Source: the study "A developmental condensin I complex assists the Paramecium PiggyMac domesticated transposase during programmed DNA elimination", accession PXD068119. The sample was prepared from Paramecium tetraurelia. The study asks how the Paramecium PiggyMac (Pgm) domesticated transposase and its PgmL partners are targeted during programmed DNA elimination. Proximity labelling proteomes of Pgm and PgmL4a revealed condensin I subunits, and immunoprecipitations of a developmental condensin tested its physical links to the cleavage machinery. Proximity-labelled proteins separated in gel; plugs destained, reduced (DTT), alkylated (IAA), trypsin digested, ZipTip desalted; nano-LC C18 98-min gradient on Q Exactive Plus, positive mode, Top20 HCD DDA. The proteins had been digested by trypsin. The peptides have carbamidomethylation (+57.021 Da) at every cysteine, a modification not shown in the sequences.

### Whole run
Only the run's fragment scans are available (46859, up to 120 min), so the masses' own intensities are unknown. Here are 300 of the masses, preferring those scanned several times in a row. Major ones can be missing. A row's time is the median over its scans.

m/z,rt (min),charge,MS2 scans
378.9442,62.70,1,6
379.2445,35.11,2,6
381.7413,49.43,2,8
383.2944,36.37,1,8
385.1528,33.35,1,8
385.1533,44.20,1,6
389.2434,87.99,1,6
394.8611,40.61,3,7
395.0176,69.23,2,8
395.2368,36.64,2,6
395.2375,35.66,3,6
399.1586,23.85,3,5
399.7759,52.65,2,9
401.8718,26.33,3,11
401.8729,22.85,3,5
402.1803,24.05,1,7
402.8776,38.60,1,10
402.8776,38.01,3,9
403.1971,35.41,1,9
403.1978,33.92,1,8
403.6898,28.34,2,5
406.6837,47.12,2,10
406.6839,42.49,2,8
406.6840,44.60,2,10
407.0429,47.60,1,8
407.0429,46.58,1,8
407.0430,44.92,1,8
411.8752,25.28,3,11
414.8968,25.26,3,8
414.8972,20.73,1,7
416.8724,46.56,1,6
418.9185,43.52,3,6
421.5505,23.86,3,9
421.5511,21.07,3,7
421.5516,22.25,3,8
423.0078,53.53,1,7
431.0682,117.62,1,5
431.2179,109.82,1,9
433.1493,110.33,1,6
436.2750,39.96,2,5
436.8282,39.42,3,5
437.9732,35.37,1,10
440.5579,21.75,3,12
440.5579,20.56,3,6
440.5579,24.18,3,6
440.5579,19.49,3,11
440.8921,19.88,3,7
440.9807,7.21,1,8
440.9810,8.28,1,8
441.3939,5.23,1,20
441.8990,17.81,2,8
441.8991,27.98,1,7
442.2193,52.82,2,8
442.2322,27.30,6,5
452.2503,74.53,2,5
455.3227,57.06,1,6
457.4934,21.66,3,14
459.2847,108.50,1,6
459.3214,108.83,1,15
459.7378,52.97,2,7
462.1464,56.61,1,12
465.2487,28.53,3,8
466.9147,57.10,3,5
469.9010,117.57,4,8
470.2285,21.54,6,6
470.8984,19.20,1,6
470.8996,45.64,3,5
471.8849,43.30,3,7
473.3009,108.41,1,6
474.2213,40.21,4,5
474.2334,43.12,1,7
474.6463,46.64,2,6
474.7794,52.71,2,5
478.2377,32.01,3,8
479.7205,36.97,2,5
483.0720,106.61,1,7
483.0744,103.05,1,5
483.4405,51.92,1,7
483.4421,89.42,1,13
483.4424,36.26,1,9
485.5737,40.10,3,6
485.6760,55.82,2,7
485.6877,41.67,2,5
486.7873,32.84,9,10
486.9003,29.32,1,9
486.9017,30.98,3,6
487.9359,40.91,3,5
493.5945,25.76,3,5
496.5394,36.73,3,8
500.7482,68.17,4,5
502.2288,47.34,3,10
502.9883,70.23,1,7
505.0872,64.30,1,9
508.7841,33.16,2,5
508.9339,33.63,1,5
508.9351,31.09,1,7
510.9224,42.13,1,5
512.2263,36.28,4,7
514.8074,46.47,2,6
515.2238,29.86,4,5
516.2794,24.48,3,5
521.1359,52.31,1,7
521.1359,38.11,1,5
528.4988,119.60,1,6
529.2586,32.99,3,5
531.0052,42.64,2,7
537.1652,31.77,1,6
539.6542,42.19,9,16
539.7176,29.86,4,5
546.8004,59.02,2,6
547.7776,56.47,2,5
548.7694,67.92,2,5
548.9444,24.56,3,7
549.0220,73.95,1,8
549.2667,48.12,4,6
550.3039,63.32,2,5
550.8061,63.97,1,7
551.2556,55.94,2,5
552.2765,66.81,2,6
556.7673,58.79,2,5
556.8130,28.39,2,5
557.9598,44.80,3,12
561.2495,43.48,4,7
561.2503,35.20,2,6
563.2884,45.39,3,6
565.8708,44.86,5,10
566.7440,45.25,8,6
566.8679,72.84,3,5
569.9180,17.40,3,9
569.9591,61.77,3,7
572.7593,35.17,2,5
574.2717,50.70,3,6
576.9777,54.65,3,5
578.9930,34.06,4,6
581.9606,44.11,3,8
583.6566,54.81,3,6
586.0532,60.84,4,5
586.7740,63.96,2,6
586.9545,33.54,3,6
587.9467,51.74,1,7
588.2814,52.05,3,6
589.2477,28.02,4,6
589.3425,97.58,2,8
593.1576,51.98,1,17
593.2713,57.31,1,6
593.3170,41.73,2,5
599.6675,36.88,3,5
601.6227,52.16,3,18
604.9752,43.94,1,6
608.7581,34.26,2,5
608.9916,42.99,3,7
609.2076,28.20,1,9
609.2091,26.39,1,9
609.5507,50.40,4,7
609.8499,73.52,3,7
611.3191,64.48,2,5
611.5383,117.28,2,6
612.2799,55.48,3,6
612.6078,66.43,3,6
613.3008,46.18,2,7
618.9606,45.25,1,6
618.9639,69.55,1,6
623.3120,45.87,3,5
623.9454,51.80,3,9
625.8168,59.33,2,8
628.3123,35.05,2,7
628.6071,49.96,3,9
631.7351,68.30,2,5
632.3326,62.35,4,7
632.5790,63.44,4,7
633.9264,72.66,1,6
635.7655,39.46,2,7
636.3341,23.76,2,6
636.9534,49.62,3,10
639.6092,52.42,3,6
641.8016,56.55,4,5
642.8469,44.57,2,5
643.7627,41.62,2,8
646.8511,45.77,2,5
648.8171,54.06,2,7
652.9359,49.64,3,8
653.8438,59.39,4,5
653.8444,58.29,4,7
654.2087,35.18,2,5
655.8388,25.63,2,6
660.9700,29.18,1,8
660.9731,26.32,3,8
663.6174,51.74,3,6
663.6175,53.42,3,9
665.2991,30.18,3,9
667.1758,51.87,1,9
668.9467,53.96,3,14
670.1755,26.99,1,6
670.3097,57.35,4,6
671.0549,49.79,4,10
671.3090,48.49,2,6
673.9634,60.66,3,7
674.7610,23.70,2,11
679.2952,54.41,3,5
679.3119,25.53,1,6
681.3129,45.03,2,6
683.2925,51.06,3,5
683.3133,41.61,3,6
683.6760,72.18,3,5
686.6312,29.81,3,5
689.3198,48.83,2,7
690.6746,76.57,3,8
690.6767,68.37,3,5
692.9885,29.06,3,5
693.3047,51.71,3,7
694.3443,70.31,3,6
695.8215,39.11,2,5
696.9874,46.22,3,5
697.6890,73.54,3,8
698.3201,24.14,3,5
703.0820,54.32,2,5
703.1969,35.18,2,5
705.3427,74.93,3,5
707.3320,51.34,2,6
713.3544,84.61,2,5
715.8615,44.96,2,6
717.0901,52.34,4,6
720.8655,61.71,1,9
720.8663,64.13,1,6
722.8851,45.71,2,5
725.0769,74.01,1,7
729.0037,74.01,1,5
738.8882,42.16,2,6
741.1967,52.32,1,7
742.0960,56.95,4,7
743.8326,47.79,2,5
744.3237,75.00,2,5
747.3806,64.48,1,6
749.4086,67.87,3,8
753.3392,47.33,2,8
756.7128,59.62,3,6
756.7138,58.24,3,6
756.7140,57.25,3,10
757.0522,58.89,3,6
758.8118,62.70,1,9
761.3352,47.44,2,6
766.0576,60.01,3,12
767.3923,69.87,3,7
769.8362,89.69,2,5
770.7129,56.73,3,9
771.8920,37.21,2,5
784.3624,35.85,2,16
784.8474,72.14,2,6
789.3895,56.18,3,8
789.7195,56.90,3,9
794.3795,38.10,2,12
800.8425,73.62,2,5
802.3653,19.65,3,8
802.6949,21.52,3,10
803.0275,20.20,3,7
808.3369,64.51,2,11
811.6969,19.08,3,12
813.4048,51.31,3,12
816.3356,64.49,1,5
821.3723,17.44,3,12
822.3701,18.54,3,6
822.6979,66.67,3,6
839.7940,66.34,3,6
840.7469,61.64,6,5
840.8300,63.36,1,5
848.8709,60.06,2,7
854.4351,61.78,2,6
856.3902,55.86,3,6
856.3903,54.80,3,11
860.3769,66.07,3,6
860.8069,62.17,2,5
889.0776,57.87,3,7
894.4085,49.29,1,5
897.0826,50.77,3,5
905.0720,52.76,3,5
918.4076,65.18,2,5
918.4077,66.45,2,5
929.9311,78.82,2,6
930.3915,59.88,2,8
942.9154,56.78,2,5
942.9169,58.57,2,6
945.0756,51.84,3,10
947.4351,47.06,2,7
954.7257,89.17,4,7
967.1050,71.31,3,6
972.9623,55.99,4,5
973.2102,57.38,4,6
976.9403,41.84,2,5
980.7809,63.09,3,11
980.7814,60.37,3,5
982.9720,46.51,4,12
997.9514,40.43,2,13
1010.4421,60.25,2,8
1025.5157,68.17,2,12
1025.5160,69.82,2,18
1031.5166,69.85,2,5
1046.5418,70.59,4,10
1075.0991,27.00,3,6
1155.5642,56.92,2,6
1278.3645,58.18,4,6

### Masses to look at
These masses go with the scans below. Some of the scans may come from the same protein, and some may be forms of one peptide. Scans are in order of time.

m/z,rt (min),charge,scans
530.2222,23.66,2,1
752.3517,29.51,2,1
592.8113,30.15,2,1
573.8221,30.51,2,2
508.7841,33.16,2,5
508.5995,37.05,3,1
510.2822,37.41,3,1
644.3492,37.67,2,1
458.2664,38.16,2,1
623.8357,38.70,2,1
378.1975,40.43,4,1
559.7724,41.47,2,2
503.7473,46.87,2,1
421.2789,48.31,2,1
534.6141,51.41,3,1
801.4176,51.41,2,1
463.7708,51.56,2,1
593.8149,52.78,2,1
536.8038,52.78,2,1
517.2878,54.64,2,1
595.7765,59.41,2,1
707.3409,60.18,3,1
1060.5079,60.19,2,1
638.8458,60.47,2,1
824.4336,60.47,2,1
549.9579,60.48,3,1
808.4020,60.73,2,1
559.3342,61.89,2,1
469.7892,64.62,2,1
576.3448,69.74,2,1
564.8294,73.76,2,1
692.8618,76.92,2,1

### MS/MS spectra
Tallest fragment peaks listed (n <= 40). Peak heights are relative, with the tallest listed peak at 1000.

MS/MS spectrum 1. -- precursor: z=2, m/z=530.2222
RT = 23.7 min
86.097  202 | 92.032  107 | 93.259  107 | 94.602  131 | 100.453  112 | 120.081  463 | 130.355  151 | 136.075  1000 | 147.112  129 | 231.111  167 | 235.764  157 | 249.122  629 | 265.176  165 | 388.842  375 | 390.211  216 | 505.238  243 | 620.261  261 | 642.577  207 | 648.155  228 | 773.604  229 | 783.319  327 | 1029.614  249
Fragment ions: 390.21 is y3 +SQR | 505.24 is y4 +D | 620.26 is y5 +D | 783.32 is y6 +Y | 249.12 is a2 | 120.08 is Imm-F | 136.08 is Imm-Y
Best candidate: EFYDDSQR, probability 99%
Source protein: a variant or close relative of Small ribosomal subunit protein eS1 (GSPATT00035275001, A0C5S9)

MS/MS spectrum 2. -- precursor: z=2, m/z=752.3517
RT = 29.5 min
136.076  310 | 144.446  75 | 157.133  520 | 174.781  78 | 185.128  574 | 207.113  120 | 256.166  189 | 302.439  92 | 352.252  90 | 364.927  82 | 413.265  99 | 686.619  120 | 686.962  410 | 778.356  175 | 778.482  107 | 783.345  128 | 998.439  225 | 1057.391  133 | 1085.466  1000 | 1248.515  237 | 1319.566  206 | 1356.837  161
Fragment ions: 783.35 is y7 | 998.44 is y9 +SQ | 1085.47 is y10 +S | 1248.52 is y11 +Y | 1319.57 is y12 +A | 185.13 is b2 +AI | 256.17 is b3 +A | 778.36 is b8 | 157.13 is a2 | 136.08 is Imm-Y
Best candidate: AIAYSSQGDYTEAK, probability 90%
Source protein: peptidylprolyl isomerase (GSPATT00013337001, A0D4A4)

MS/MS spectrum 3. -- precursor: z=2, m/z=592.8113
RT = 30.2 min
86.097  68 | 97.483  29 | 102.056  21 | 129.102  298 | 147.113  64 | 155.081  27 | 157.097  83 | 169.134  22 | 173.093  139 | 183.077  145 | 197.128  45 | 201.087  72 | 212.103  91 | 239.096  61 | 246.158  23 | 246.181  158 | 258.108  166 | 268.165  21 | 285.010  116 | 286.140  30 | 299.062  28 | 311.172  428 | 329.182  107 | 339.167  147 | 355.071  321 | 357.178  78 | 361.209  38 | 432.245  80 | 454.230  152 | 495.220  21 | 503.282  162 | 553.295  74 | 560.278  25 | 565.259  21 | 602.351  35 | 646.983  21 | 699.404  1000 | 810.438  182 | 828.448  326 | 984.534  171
Fragment ions: 147.11 is y1 +K | 246.18 is y2 +V | 361.21 is y3 +D | 432.25 is y4 +A | 503.28 is y5 +A | 602.35 is y6 +V | 699.40 is y7 +P | 828.45 is y8 +E | 984.53 is y10 +GV | 201.09 is b2 +EA | 258.11 is b3 +G | 357.18 is b4 +V | 129.10 is y1-H2O | 810.44 is y8-H2O | 183.08 is b2-H2O | 339.17 is b4-H2O | 565.26 is b6-H2O | 102.06 is a1 | 173.09 is a2 | 329.18 is a4 | 157.10 is internal GV | 169.13 is internal PV-CO | 197.13 is internal PV | 268.17 is internal PVA | 286.14 is internal GVE | 454.23 is internal PVAAD | 553.30 is internal PVAADV
Best candidate: EAGVEPVAADVK, probability 99%
Source protein: 60S acidic ribosomal protein P2 (GSPATT00005315001, A0BPU8)

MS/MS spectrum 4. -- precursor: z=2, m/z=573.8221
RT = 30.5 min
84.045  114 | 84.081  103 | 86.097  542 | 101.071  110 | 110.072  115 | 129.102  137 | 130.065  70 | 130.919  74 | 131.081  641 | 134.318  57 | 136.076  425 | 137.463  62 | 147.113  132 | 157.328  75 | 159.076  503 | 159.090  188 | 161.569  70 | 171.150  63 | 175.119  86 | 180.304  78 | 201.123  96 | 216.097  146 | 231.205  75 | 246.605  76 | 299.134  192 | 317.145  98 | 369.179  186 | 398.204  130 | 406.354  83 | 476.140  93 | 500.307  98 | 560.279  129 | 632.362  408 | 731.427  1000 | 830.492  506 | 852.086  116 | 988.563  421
Fragment ions: 147.11 is y1 +K | 632.36 is y6 | 731.43 is y7 +V | 830.49 is y8 +V | 988.56 is y10 +GT | 159.08 is b2 +SA | 216.10 is b3 +G | 317.15 is b4 +T | 129.10 is y1-H2O | 299.13 is b4-H2O | 398.20 is b5-H2O | 131.08 is a2 | 201.12 is internal TV | 84.05 is Imm-E-H2O | 84.08 is Imm-K-NH3 | 86.10 is Imm-L/I
Best candidate: SAGTVVATEAIK, probability 99%
Source protein: Small ribosomal subunit protein eS1 (GSPATT00035275001, A0C5S9)

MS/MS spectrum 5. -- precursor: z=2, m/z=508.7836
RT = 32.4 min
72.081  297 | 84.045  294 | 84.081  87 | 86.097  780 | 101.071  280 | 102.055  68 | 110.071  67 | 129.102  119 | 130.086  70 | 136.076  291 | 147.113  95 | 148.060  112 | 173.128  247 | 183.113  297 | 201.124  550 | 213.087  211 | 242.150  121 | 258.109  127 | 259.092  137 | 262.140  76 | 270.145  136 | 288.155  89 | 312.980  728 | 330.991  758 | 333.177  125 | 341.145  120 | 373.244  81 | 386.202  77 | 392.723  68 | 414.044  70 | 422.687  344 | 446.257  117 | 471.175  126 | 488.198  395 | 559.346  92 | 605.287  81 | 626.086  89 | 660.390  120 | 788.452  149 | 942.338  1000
Fragment ions: 147.11 is y1 +K | 262.14 is y2 +D | 333.18 is y3 +A | 446.26 is y4 +L | 559.35 is y5 +I | 660.39 is y6 +T | 788.45 is y7 +Q | 129.10 is y1-H2O | 130.09 is y1-NH3 | 102.06 is a1 | 201.12 is a2 | 72.08 is Imm-V | 84.05 is Imm-E-H2O | 84.08 is Imm-K-NH3 | 86.10 is Imm-L/I | 101.07 is Imm-Q
Best candidate: EVQTILADK, probability 99%
Source protein: 40S ribosomal protein S4 (GSPATT00037070001, A0CBX0)

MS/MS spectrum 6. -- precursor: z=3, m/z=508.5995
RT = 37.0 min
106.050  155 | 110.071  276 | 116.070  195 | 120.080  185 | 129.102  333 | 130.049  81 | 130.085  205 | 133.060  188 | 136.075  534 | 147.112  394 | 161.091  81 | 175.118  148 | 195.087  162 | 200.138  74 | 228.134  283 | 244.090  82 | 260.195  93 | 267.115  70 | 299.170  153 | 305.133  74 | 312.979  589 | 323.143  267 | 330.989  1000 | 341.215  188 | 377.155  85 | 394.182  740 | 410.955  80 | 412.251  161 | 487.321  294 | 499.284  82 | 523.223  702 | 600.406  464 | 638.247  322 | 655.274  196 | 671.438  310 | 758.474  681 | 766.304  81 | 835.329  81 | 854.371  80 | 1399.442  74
Fragment ions: 147.11 is y1 +K | 260.20 is y2 +I | 487.32 is y4 +NL | 600.41 is y5 +L | 671.44 is y6 +A | 758.47 is y7 +S | 195.09 is b2 +HG | 323.14 is b3 +Q | 394.18 is b4 +A | 523.22 is b5 +E | 638.25 is b6 +D | 766.30 is b7 +Q | 129.10 is y1-H2O | 130.09 is y1-NH3 | 305.13 is b3-H2O | 377.16 is b4-NH3 | 835.33 is b8-H2O | 200.14 is internal LN-CO | 228.13 is internal LN | 244.09 is internal DQ | 299.17 is internal ALN | 341.22 is internal LNL | 412.25 is internal ALNL | 110.07 is Imm-H
Best candidate: HGQAEDQSALNLIK, probability 99%
Source protein: Small ribosomal subunit protein eS1 (GSPATT00035275001, A0C5S9)

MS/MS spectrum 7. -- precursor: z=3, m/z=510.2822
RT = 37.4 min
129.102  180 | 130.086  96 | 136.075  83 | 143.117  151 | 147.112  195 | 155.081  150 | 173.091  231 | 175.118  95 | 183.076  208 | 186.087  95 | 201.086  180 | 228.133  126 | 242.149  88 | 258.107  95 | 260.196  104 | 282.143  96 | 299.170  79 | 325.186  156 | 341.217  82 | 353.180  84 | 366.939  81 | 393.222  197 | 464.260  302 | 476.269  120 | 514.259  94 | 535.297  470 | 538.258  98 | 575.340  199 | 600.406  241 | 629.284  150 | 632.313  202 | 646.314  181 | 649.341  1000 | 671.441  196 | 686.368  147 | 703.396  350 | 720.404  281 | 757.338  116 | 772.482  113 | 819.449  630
Fragment ions: 147.11 is y1 +K | 260.20 is y2 +I | 600.41 is y5 +LNL | 671.44 is y6 +A | 772.48 is y7 +T | 514.26 is b5 | 629.28 is b6 +D | 757.34 is b7 +Q | 129.10 is y1-H2O | 130.09 is y1-NH3
Best candidate: KGQAEDQTALNLIK, probability 99%
Source protein: a variant or close relative of Small ribosomal subunit protein eS1 (GSPATT00035275001, A0C5S9)
Likely co-fragmented peptide: EAGLNAAFAR [z=2] - 175.12 is y1 | 201.09 is b2 | 258.11 is b3 | 393.22 is y3 | 464.26 is y4 | 535.30 is y5 | 649.34 is y6

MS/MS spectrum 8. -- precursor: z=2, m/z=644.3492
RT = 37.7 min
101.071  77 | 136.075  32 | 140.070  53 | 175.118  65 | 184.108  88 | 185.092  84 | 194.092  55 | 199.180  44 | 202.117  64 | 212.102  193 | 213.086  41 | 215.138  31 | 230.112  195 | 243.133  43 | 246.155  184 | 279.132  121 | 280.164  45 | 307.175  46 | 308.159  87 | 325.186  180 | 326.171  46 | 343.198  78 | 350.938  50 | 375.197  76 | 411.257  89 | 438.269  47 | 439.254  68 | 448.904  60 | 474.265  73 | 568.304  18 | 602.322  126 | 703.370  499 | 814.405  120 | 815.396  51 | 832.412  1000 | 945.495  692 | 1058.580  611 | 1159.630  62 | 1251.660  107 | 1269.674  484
Fragment ions: 175.12 is y1 +R | 246.16 is y2 +A | 375.20 is y3 +E | 474.27 is y4 +V | 602.32 is y5 +Q | 703.37 is y6 +T | 832.41 is y7 +E | 945.50 is y8 +I | 1058.58 is y9 +L | 1159.63 is y10 +T | 230.11 is b2 +QT | 343.20 is b3 +L | 814.41 is y7-H2O | 212.10 is b2-H2O | 213.09 is b2-NH3 | 325.19 is b3-H2O | 326.17 is b3-NH3 | 438.27 is b4-H2O | 439.25 is b4-NH3 | 101.07 is a1 | 202.12 is a2 | 215.14 is internal TL | 243.13 is internal IE
Best candidate: QTLIETQVEAR, probability 99%
Source protein: Small ribosomal subunit protein eS1 (GSPATT00035275001, A0C5S9)

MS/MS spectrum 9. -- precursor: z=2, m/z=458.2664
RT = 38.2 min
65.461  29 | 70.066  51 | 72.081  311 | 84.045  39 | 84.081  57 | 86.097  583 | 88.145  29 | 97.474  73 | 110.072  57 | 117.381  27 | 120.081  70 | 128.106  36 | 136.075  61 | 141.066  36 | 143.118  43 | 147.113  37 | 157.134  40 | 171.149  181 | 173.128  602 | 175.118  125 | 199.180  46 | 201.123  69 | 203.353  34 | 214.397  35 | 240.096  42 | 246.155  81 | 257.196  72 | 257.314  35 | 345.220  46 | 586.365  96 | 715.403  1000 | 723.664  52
Fragment ions: 175.12 is y1 +R | 246.16 is y2 +A | 345.22 is y3 +V | 586.37 is y5 +QL | 715.40 is y6 +E | 201.12 is b2 +SI | 173.13 is a2 | 72.08 is Imm-V | 84.05 is Imm-E-H2O | 86.10 is Imm-L/I
Best candidate: SIEQLVAR, probability 70%
Source protein: DNA polymerase (GSPATT00014027001, A0D7P3), if the peptide is right

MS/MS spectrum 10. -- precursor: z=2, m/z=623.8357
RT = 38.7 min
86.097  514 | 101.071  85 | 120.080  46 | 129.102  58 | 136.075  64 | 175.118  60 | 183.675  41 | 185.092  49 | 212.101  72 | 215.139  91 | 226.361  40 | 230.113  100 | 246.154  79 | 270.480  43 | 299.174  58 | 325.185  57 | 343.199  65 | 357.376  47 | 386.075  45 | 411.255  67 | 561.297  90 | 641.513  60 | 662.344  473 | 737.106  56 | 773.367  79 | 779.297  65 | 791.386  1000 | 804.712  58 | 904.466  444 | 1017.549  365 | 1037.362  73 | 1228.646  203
Fragment ions: 175.12 is y1 +R | 246.15 is y2 +A | 561.30 is y5 +SVE | 662.34 is y6 +T | 791.39 is y7 +E | 904.47 is y8 +I | 1017.55 is y9 +L | 230.11 is b2 +QT | 343.20 is b3 +L | 773.37 is y7-H2O | 212.10 is b2-H2O | 325.19 is b3-H2O | 101.07 is a1 | 215.14 is internal TL | 86.10 is Imm-L/I
Best candidate: QTLIETSVEAR, probability 99%
Source protein: a variant or close relative of Small ribosomal subunit protein eS1 (GSPATT00035275001, A0C5S9)

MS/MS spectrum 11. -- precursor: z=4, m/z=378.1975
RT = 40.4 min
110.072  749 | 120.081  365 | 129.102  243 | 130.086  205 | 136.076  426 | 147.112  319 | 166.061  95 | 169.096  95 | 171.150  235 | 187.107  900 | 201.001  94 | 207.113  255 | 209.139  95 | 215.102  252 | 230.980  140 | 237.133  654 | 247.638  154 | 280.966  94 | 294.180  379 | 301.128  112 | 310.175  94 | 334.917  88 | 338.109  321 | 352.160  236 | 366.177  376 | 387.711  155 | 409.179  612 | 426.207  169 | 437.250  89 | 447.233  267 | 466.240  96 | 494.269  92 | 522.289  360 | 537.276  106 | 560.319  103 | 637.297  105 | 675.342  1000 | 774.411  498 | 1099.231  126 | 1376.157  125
Fragment ions: 147.11 is y1 +K | 310.18 is y2 +Y | 447.23 is y3 +H | 560.32 is y4 +L | 675.34 is y5 +D | 774.41 is y6 +V | 387.71 is y6²⁺ | 237.13 is b2 +VH | 352.16 is b3 +D | 409.18 is b4 +G | 637.30 is b6 +ID | 129.10 is y1-H2O | 130.09 is y1-NH3 | 209.14 is a2 | 187.11 is internal DV-CO | 215.10 is internal DV | 301.13 is internal HY | 366.18 is internal DLH | 110.07 is Imm-H | 136.08 is Imm-Y
Best candidate: VHDGIDVVDLHYK, probability 99%
Source protein: Proteasome subunit beta (GSPATT00008966001, A0CP58)

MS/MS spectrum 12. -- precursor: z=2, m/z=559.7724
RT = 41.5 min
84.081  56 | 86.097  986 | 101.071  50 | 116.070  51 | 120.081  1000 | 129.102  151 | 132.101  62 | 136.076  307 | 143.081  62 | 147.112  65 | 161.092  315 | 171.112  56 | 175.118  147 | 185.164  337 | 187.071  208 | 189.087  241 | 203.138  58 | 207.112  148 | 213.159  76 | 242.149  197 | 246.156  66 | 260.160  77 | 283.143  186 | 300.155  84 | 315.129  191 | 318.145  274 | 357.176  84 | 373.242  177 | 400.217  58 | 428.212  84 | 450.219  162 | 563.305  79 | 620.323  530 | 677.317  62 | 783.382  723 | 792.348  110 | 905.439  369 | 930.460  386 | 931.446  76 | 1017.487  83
Fragment ions: 147.11 is y1 +K | 450.22 is y4 +DST | 563.31 is y5 +L | 620.32 is y6 +G | 783.38 is y7 +Y | 930.46 is y8 +F | 1017.49 is y9 +S | 189.09 is b2 +TS | 129.10 is y1-H2O | 318.15 is b3-H2O | 161.09 is a2 | 171.11 is internal GL | 84.08 is Imm-K-NH3 | 86.10 is Imm-L/I | 120.08 is Imm-F | 136.08 is Imm-Y
Best candidate: TSFYGLDSTK, probability 99%
Source protein: Small ribosomal subunit protein eS1 (GSPATT00035275001, A0C5S9)

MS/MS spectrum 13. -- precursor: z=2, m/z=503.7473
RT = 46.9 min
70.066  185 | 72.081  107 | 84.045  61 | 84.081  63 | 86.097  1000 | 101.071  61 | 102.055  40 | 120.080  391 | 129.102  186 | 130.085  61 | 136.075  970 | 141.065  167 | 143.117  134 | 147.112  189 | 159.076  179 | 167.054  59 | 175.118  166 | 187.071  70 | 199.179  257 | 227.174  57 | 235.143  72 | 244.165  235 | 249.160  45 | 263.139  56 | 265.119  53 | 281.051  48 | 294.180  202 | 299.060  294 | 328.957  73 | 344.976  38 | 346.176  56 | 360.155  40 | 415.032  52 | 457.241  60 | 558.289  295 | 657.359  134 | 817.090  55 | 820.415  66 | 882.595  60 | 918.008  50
Fragment ions: 147.11 is y1 +K | 294.18 is y2 +F | 457.24 is y3 +Y | 558.29 is y4 +T | 657.36 is y5 +V | 820.42 is y6 +Y | 187.07 is b2 +AD | 129.10 is y1-H2O | 130.09 is y1-NH3 | 159.08 is a2 | 235.14 is internal YV-CO | 263.14 is internal YV | 265.12 is internal TY | 72.08 is Imm-V | 84.08 is Imm-K-NH3 | 120.08 is Imm-F | 136.08 is Imm-Y
Best candidate: ADYVTYFK, probability 99%
Source protein: TCTP domain-containing protein (GSPATT00016954001, A0DHQ0)

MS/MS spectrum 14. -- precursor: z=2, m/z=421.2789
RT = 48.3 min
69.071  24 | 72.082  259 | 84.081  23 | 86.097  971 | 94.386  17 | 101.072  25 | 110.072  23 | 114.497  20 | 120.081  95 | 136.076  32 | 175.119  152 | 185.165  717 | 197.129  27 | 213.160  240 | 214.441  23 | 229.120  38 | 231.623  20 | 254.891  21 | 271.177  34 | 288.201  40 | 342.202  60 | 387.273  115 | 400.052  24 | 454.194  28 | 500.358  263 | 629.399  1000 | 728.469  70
Fragment ions: 175.12 is y1 +R | 288.20 is y2 +L | 387.27 is y3 +V | 500.36 is y4 +I | 629.40 is y5 +E | 728.47 is y6 +V | 213.16 is b2 +IV | 342.20 is b3 +E | 271.18 is y2-NH3 | 185.17 is a2 | 229.12 is internal VE | 72.08 is Imm-V | 86.10 is Imm-L/I
Best candidate: IVEIVLR, probability 99%
Source protein: a variant or close relative of Small ribosomal subunit protein eS1 (GSPATT00035275001, A0C5S9)

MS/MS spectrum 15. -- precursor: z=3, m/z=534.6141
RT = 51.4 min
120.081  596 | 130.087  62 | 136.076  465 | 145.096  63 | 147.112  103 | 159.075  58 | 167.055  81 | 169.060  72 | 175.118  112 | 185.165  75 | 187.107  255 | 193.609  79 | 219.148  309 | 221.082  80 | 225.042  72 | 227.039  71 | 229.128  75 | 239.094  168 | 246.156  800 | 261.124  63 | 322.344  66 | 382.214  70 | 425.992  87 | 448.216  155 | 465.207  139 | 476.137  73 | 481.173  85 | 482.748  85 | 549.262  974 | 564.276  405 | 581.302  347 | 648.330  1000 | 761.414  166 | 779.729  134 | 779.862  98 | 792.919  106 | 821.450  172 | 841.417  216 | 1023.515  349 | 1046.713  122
Fragment ions: 175.12 is y1 +R | 246.16 is y2 +A | 448.22 is y4 +SD | 549.26 is y5 +T | 648.33 is y6 +V | 761.41 is y7 +I | 581.30 is b6 | 841.42 is b8 +PY | 229.13 is y2-NH3 | 465.21 is b5-NH3 | 564.28 is b6-NH3 | 261.12 is internal PY | 136.08 is Imm-Y
Best candidate: VGPNNVPYIVTSDAR, probability 99%
Source protein: 40S ribosomal protein S4 (GSPATT00037070001, A0CBX0)

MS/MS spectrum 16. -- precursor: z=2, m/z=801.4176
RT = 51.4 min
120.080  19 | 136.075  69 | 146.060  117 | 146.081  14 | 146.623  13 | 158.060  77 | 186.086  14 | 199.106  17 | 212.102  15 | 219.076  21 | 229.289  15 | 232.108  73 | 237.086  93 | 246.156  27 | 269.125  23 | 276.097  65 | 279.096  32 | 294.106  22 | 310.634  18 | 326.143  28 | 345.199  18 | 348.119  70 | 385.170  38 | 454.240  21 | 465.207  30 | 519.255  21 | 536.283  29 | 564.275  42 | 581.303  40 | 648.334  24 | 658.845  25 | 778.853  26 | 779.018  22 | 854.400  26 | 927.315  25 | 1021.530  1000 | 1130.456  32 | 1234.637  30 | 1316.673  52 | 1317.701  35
Same neutral mass as scan 15, at another charge and at about the same time. Recurring here: scan 15's b6, y2 and y6.
Fragment ions: 246.16 is y2 +AR | 648.33 is y6 | 1021.53 is y9 +PYI | 1234.64 is y11 +NV | 581.30 is b6 | 465.21 is b5-NH3 | 564.28 is b6-NH3 | 212.10 is internal PN | 269.13 is internal GPN | 326.14 is internal PNN | 136.08 is Imm-Y
Best candidate: VGPNNVPYIVTSDAR, probability 90%
Source protein: 40S ribosomal protein S4 (GSPATT00037070001, A0CBX0)

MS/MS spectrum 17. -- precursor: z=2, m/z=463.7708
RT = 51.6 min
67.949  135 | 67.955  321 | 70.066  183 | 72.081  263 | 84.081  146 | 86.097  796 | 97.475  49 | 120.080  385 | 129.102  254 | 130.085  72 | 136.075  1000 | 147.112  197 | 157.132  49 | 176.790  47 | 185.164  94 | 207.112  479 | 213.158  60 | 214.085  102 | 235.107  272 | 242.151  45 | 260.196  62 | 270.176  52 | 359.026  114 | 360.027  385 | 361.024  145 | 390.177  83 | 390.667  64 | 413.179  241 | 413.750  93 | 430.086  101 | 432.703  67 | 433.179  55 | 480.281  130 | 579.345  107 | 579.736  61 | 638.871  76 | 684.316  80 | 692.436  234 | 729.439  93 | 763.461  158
Fragment ions: 147.11 is y1 +K | 260.20 is y2 +L | 480.28 is y4 +GY | 579.35 is y5 +V | 692.44 is y6 +L | 763.46 is y7 +A | 235.11 is b2 +YA | 129.10 is y1-H2O | 130.09 is y1-NH3 | 207.11 is a2 | 185.16 is internal LV-CO | 213.16 is internal LV | 72.08 is Imm-V | 84.08 is Imm-K-NH3 | 86.10 is Imm-L/I | 136.08 is Imm-Y
Best candidate: YALVGYLK, probability 99%
Source protein: DIRP domain-containing protein (GSPATT00029016001, A0BHG4)

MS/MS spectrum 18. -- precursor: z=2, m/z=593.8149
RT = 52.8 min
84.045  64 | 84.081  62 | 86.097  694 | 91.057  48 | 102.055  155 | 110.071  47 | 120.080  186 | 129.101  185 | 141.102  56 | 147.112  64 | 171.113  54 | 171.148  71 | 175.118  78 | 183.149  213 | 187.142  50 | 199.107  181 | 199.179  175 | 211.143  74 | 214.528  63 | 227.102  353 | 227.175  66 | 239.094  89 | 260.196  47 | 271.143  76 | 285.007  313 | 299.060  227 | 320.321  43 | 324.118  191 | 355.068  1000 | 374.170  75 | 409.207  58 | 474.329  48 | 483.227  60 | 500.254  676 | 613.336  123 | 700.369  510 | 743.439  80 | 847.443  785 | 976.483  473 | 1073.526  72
Fragment ions: 175.12 is y1 +R | 500.25 is y4 +PNN | 613.34 is y5 +I | 700.37 is y6 +S | 847.44 is y7 +F | 976.48 is y8 +E | 1073.53 is y9 +P | 211.14 is b2 +LP | 483.23 is y4-NH3 | 183.15 is a2 | 199.11 is internal PE-CO | 227.10 is internal PE | 374.17 is internal PEF | 84.05 is Imm-E-H2O | 86.10 is Imm-L/I | 102.06 is Imm-E | 120.08 is Imm-F
Best candidate: LPEFSIPNNR, probability 99%
Source protein: Splicing factor Cactin (GSPATT00010848001, A0CV63)

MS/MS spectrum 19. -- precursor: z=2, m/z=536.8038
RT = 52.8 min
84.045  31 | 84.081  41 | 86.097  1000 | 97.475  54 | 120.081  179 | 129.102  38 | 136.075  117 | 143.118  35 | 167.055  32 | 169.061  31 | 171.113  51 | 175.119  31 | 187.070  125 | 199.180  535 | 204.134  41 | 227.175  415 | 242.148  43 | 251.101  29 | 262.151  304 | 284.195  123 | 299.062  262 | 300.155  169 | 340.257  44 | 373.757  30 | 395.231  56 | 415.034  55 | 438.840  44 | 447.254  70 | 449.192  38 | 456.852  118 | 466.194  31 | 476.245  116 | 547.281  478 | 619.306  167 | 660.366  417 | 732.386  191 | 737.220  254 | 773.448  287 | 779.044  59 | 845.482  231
Fragment ions: 175.12 is y1 +R | 262.15 is y2 +S | 476.25 is y4 +VD | 547.28 is y5 +A | 660.37 is y6 +L | 773.45 is y7 +L | 187.07 is b2 +EG | 300.16 is b3 +I | 169.06 is b2-H2O | 395.23 is b4-H2O | 143.12 is internal GI-CO | 171.11 is internal GI | 199.18 is internal IL-CO | 227.18 is internal IL | 284.20 is internal GIL | 340.26 is internal ILL | 84.05 is Imm-E-H2O | 86.10 is Imm-L/I
Best candidate: EGILLAVDSR, probability 99%
Source protein: Proteasome subunit beta (GSPATT00008966001, A0CP58)

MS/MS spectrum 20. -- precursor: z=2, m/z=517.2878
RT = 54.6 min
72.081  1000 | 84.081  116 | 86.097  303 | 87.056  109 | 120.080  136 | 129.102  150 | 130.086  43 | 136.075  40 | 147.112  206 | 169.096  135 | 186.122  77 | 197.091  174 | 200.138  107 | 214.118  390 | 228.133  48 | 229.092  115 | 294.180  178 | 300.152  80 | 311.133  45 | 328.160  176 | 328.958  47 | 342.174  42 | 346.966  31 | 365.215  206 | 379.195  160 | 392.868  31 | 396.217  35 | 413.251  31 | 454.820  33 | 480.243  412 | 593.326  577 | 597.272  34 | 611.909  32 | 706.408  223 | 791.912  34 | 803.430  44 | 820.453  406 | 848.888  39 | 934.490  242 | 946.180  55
Fragment ions: 147.11 is y1 +K | 294.18 is y2 +F | 365.22 is y3 +A | 480.24 is y4 +D | 593.33 is y5 +I | 706.41 is y6 +I | 820.45 is y7 +N | 934.49 is y8 +N | 214.12 is b2 +VN | 328.16 is b3 +N | 129.10 is y1-H2O | 130.09 is y1-NH3 | 803.43 is y7-NH3 | 197.09 is b2-NH3 | 311.13 is b3-NH3 | 186.12 is a2 | 200.14 is internal NI-CO | 228.13 is internal NI | 229.09 is internal NN | 300.15 is internal IDA | 342.17 is internal NNI | 72.08 is Imm-V | 84.08 is Imm-K-NH3 | 86.10 is Imm-L/I | 87.06 is Imm-N | 120.08 is Imm-F
Best candidate: VNNIIDAFK, probability 99%
Source protein: TCTP domain-containing protein (GSPATT00016954001, A0DHQ0)

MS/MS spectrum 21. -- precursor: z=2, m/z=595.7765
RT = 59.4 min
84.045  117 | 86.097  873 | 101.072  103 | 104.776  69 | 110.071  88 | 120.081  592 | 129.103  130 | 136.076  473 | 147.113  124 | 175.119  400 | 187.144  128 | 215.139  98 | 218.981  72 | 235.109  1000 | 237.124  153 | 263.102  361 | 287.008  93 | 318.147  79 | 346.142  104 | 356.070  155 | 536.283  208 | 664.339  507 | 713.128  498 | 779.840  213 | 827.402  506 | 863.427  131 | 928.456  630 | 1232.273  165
Fragment ions: 175.12 is y1 +R | 536.28 is y4 +FVD | 664.34 is y5 +Q | 827.40 is y6 +Y | 928.46 is y7 +T | 263.10 is b2 +DF | 346.14 is b3-H2O | 235.11 is a2 | 84.05 is Imm-Q-NH3 | 101.07 is Imm-Q | 120.08 is Imm-F | 136.08 is Imm-Y
Best candidate: DFTYQFVDR, probability 95%
Source protein: DNA polymerase (GSPATT00014027001, A0D7P3)

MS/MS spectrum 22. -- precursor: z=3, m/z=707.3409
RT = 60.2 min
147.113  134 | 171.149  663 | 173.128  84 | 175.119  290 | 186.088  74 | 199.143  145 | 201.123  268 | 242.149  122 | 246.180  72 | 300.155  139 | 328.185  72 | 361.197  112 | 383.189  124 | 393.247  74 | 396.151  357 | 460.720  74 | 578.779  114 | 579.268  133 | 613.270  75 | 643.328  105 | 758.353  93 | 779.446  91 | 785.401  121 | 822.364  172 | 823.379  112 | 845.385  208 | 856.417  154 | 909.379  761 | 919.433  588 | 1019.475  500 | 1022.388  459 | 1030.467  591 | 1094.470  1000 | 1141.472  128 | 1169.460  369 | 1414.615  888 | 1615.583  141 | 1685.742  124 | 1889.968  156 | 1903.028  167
Fragment ions: 175.12 is y1 +R | 361.20 is y2 +W | 579.27 is y4 +M[+15.9949]A | 909.38 is y7 +SDQ | 1094.47 is y9 +GQ | 199.14 is b2 +VV | 328.19 is b3 +E | 785.40 is b8 | 643.33 is y5-CH4SO | 758.35 is y6-CH4SO | 845.39 is y7-CH4SO | 1030.47 is y9-CH4SO | 171.15 is a2 | 300.16 is internal VEA
Best candidate: VVEASLADLQGQSDQM[+15.9949]AWR, probability 99%
Source protein: Small ribosomal subunit protein eS1 (GSPATT00035275001, A0C5S9)

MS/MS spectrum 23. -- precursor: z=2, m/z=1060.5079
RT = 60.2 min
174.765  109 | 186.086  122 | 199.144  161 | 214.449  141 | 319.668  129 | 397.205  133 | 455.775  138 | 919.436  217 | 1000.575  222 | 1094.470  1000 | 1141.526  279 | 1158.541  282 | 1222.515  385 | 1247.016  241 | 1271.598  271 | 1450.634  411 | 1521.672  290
Fragment ions: 1094.47 is y9 | 1222.52 is y10 +Q | 1450.63 is y12 +DL | 1521.67 is y13 +A | 199.14 is b2 +VV | 186.09 is internal QG
Best candidate: VVEASLADLQGQSDQM[+15.9949]AWR, probability 90%
Source protein: Small ribosomal subunit protein eS1 (GSPATT00035275001, A0C5S9)

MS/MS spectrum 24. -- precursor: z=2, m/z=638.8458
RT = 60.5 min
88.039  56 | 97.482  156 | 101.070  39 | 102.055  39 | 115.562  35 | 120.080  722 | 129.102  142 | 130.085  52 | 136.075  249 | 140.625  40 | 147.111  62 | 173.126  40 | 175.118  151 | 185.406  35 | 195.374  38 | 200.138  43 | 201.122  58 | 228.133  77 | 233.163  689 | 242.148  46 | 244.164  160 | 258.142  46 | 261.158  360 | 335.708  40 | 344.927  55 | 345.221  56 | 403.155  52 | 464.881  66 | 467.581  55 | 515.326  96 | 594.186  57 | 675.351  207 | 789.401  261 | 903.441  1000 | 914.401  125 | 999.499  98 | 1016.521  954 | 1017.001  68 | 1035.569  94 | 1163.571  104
Fragment ions: 175.12 is y1 +R | 345.22 is y3 +GI | 515.33 is y5 +GL | 675.35 is y6 +C | 789.40 is y7 +N | 903.44 is y8 +N | 1016.52 is y9 +L | 261.16 is b2 +LF | 999.50 is y9-NH3 | 233.16 is a2 | 200.14 is internal LN-CO | 228.13 is internal LN | 120.08 is Imm-F
Best candidate: LFLNNCGLGIR, probability 99%
Source protein: Uncharacterized protein (GSPATT00009639001, A0CRA7)

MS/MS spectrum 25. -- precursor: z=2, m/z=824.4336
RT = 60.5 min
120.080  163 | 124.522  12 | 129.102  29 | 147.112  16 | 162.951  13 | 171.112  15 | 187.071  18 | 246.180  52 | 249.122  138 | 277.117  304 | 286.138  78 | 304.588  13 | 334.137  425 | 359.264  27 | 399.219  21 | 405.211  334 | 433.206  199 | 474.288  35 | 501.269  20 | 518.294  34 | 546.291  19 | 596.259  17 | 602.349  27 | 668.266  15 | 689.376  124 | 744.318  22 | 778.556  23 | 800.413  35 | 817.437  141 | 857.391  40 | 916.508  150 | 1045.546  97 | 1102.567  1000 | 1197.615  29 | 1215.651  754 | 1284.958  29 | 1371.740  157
Fragment ions: 147.11 is y1 +K | 246.18 is y2 +V | 359.26 is y3 +I | 474.29 is y4 +D | 602.35 is y5 +Q | 689.38 is y6 +S | 817.44 is y7 +Q | 916.51 is y8 +V | 1045.55 is y9 +E | 1102.57 is y10 +G | 1215.65 is y11 +I | 1371.74 is y13 +GV | 277.12 is b2 +FE | 334.14 is b3 +G | 433.21 is b4 +V | 546.29 is b5 +I | 129.10 is y1-H2O | 800.41 is y7-NH3 | 249.12 is a2 | 405.21 is a4 | 518.29 is a5 | 171.11 is internal IG | 187.07 is internal EG | 286.14 is internal EGV | 399.22 is internal EGVI | 120.08 is Imm-F
Best candidate: FEGVIGEVQSQDIVK, probability 99%
Source protein: TCTP domain-containing protein (GSPATT00016954001, A0DHQ0)

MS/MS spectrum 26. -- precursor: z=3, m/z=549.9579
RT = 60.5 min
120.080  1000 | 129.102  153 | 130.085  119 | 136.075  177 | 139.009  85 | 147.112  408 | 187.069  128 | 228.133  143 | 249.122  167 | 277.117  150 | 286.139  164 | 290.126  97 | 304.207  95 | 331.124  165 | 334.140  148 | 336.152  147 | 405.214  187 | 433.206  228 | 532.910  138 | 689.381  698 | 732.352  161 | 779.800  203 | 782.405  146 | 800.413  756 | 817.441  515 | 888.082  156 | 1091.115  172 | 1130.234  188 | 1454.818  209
The same neutral mass as scan 25, in a different charge state and at about the same time. Shared peaks include that scan's b2, b3, b4, y1, y6 and y7.
Fragment ions: 147.11 is y1 +K | 689.38 is y6 | 817.44 is y7 +Q | 277.12 is b2 +FE | 334.14 is b3 +G | 433.21 is b4 +V | 732.35 is b7 +IGE | 129.10 is y1-H2O | 130.09 is y1-NH3 | 800.41 is y7-NH3 | 249.12 is a2 | 405.21 is a4 | 187.07 is internal EG | 228.13 is internal VQ | 286.14 is internal EGV | 331.12 is internal SQD | 120.08 is Imm-F
Best candidate: FEGVIGEVQSQDIVK, probability 99%
Source protein: TCTP domain-containing protein (GSPATT00016954001, A0DHQ0)

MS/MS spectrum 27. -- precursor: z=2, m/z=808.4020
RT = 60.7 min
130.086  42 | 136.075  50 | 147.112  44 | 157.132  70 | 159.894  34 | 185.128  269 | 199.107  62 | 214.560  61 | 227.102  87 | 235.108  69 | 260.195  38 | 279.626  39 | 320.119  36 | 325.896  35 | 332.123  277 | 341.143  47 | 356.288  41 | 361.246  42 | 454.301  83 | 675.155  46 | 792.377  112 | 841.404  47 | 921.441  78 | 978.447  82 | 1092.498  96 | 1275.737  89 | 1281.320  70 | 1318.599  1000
Fragment ions: 147.11 is y1 +K | 260.20 is y2 +L | 361.25 is y3 +T | 792.38 is y7 | 978.45 is y8 +W | 1092.50 is y9 +N | 1318.60 is y11 +PE | 185.13 is b2 +IA | 130.09 is y1-NH3 | 921.44 is b8-NH3 | 157.13 is a2 | 199.11 is internal PE-CO | 227.10 is internal PE | 341.14 is internal PEN
Best candidate: IALPENWNDSDTLK, probability 99%
Source protein: CRAL-TRIO domain-containing protein (GSPATT00014997001, A0DAM3)

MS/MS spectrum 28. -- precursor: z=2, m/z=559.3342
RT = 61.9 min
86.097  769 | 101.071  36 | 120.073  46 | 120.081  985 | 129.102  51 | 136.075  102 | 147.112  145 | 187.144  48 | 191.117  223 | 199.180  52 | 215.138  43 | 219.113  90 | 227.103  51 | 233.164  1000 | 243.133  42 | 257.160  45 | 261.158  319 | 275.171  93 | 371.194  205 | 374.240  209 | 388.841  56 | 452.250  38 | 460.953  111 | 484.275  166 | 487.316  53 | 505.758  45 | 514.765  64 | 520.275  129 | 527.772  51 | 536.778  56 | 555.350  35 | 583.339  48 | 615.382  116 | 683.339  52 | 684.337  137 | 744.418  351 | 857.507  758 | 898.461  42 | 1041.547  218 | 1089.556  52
Fragment ions: 147.11 is y1 +K | 275.17 is y2 +Q | 487.32 is y4 +IV | 615.38 is y5 +Q | 857.51 is y7 +LE | 261.16 is b2 +FI | 374.24 is b3 +L | 744.42 is b6 +EQI | 129.10 is y1-H2O | 257.16 is y2-H2O | 233.16 is a2 | 215.14 is internal LE-CO | 243.13 is internal LE | 371.19 is internal LEQ | 484.28 is internal ILEQ | 86.10 is Imm-L/I | 101.07 is Imm-Q | 120.08 is Imm-F
Best candidate: FILEQIVQK, probability 99%
Source protein: S1 motif domain-containing protein (GSPATT00008799001, A0CNJ0)

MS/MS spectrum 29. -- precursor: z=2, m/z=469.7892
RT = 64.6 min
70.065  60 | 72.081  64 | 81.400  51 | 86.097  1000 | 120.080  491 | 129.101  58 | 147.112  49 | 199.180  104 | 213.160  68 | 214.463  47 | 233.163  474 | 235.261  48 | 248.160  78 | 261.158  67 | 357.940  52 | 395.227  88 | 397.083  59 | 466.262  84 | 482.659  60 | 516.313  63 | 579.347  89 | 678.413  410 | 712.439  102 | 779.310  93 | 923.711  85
Fragment ions: 147.11 is y1 +K | 248.16 is y2 +T | 395.23 is y3 +F | 466.26 is y4 +A | 579.35 is y5 +I | 678.41 is y6 +V | 261.16 is b2 +IF | 129.10 is y1-H2O | 233.16 is a2 | 213.16 is internal VI | 72.08 is Imm-V | 86.10 is Imm-L/I | 120.08 is Imm-F
Best candidate: IFVIAFTK, probability 99%
Source protein: a variant or close relative of Small ribosomal subunit protein eS1 (GSPATT00035275001, A0C5S9)

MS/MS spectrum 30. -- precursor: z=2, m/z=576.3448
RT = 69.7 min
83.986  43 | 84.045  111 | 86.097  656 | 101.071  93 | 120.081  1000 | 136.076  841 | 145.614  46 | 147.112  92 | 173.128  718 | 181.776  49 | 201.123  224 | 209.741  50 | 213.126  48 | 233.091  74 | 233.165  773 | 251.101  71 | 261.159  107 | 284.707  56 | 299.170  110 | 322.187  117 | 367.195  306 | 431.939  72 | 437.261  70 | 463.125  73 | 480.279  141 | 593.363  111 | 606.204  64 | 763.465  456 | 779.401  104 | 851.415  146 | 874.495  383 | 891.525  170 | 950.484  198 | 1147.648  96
Fragment ions: 147.11 is y1 +K | 367.20 is y3 +GY | 480.28 is y4 +I | 593.36 is y5 +L | 763.47 is y7 +GI | 891.53 is y8 +Q | 261.16 is b2 +FL | 874.50 is y8-NH3 | 233.17 is a2 | 299.17 is internal LQG | 84.05 is Imm-Q-NH3 | 86.10 is Imm-L/I | 101.07 is Imm-Q | 120.08 is Imm-F | 136.08 is Imm-Y
Best candidate: FLQGILIGYK, probability 99%
Source protein: Proteasome subunit beta (GSPATT00008966001, A0CP58)

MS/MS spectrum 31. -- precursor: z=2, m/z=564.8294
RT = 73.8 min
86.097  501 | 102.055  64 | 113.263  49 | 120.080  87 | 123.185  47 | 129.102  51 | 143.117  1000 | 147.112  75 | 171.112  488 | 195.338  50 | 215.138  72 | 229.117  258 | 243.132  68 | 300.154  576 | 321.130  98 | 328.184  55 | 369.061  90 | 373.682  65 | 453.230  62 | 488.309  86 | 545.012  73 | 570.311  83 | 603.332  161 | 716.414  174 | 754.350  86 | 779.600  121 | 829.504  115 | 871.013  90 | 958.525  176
Fragment ions: 147.11 is y1 +K | 488.31 is y4 +VIE | 603.33 is y5 +D | 716.41 is y6 +L | 829.50 is y7 +L | 171.11 is b2 +GI | 300.15 is b3 +E | 129.10 is y1-H2O | 143.12 is a2 | 215.14 is internal IE-CO | 229.12 is internal LD | 243.13 is internal IE | 328.18 is internal LDV | 86.10 is Imm-L/I | 102.06 is Imm-E
Best candidate: GIELLDVIEK, probability 99%
Source protein: a variant or close relative of peptidylprolyl isomerase (GSPATT00013337001, A0D4A4)

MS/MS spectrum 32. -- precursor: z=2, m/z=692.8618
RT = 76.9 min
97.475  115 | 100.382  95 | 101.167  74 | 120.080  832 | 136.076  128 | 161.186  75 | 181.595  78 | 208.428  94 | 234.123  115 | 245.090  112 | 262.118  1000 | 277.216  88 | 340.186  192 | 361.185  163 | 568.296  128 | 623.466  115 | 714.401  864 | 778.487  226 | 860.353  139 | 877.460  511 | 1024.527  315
Fragment ions: 714.40 is y6 | 877.46 is y7 +Y | 1024.53 is y8 +F | 262.12 is b2 +FN | 361.19 is b3 +V | 245.09 is b2-NH3 | 234.12 is a2 | 340.19 is internal PEL | 568.30 is internal PELID | 120.08 is Imm-F | 136.08 is Imm-Y
Best candidate: FNVFYPELIDK, probability 90%
Source protein: Splicing factor Cactin (GSPATT00010848001, A0CV63)

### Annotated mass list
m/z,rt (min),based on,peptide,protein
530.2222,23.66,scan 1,EFYDDSQR,a variant or close relative of Small ribosomal subunit protein eS1 (A0C5S9)
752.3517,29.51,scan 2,AIAYSSQGDYTEAK,peptidylprolyl isomerase (A0D4A4)
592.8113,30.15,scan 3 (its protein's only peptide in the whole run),EAGVEPVAADVK,60S acidic ribosomal protein P2 (A0BPU8) (rests on one peptide)
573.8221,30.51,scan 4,SAGTVVATEAIK,Small ribosomal subunit protein eS1 (A0C5S9)
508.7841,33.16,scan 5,EVQTILADK,40S ribosomal protein S4 (A0CBX0)
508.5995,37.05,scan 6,HGQAEDQSALNLIK,Small ribosomal subunit protein eS1 (A0C5S9)
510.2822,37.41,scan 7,KGQAEDQTALNLIK,a variant or close relative of Small ribosomal subunit protein eS1 (A0C5S9)
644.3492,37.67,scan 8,QTLIETQVEAR,Small ribosomal subunit protein eS1 (A0C5S9)
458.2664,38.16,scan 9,SIEQLVAR (uncertain),"DNA polymerase (A0D7P3), if the peptide is right"
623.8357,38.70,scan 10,QTLIETSVEAR,a variant or close relative of Small ribosomal subunit protein eS1 (A0C5S9)
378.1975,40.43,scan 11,VHDGIDVVDLHYK,Proteasome subunit beta (A0CP58)
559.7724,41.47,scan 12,TSFYGLDSTK,Small ribosomal subunit protein eS1 (A0C5S9)
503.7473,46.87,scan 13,ADYVTYFK,TCTP domain-containing protein (A0DHQ0)
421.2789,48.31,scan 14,IVEIVLR,a variant or close relative of Small ribosomal subunit protein eS1 (A0C5S9)
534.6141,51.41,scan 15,VGPNNVPYIVTSDAR,40S ribosomal protein S4 (A0CBX0)
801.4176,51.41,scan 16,VGPNNVPYIVTSDAR,40S ribosomal protein S4 (A0CBX0)
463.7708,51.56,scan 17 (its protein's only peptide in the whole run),YALVGYLK,DIRP domain-containing protein (A0BHG4) (rests on one peptide)
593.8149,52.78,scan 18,LPEFSIPNNR,Splicing factor Cactin (A0CV63)
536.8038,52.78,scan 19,EGILLAVDSR,Proteasome subunit beta (A0CP58)
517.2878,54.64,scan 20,VNNIIDAFK,TCTP domain-containing protein (A0DHQ0)
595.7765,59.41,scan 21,DFTYQFVDR,DNA polymerase (A0D7P3)
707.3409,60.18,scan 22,VVEASLADLQGQSDQM[+15.9949]AWR,Small ribosomal subunit protein eS1 (A0C5S9)
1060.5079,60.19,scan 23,VVEASLADLQGQSDQM[+15.9949]AWR,Small ribosomal subunit protein eS1 (A0C5S9)
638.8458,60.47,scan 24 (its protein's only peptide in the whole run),LFLNNCGLGIR,Uncharacterized protein (A0CRA7) (rests on one peptide)
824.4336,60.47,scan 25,FEGVIGEVQSQDIVK,TCTP domain-containing protein (A0DHQ0)
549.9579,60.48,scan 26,FEGVIGEVQSQDIVK,TCTP domain-containing protein (A0DHQ0)
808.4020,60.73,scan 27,IALPENWNDSDTLK,CRAL-TRIO domain-containing protein (A0DAM3)
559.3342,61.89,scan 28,FILEQIVQK,S1 motif domain-containing protein (A0CNJ0)
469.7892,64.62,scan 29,IFVIAFTK,a variant or close relative of Small ribosomal subunit protein eS1 (A0C5S9)
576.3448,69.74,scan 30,FLQGILIGYK,Proteasome subunit beta (A0CP58)
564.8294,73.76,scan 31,GIELLDVIEK,a variant or close relative of peptidylprolyl isomerase (A0D4A4)
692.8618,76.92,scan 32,FNVFYPELIDK,Splicing factor Cactin (A0CV63)

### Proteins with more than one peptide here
- Scans 1, 4, 6, 7, 8, 10, 12, 14, 22, 23 and 29: 10 peptides of Small ribosomal subunit protein eS1 (GSPATT00035275001, A0C5S9) or of its close relatives.
- Scans 2 and 31: 2 peptides of peptidylprolyl isomerase (GSPATT00013337001, A0D4A4) or of its close relatives.
- Scans 5, 15 and 16: 2 peptides of 40S ribosomal protein S4 (GSPATT00037070001, A0CBX0). These scans cover residues 83-91 and 156-170 of its 289 residues.
- Scans 11, 19 and 30: 3 peptides of Proteasome subunit beta (GSPATT00008966001, A0CP58). These scans cover residues 67-76, 139-148 and 237-249 of its 268 residues.
- Scans 13, 20, 25 and 26: 3 peptides of TCTP domain-containing protein (GSPATT00016954001, A0DHQ0). These scans cover residues 45-59, 91-99 and 108-115 of its 194 residues.
- Scans 18 and 32: 2 peptides of Splicing factor Cactin (GSPATT00010848001, A0CV63). These scans cover residues 471-480 and 568-578 of its 647 residues.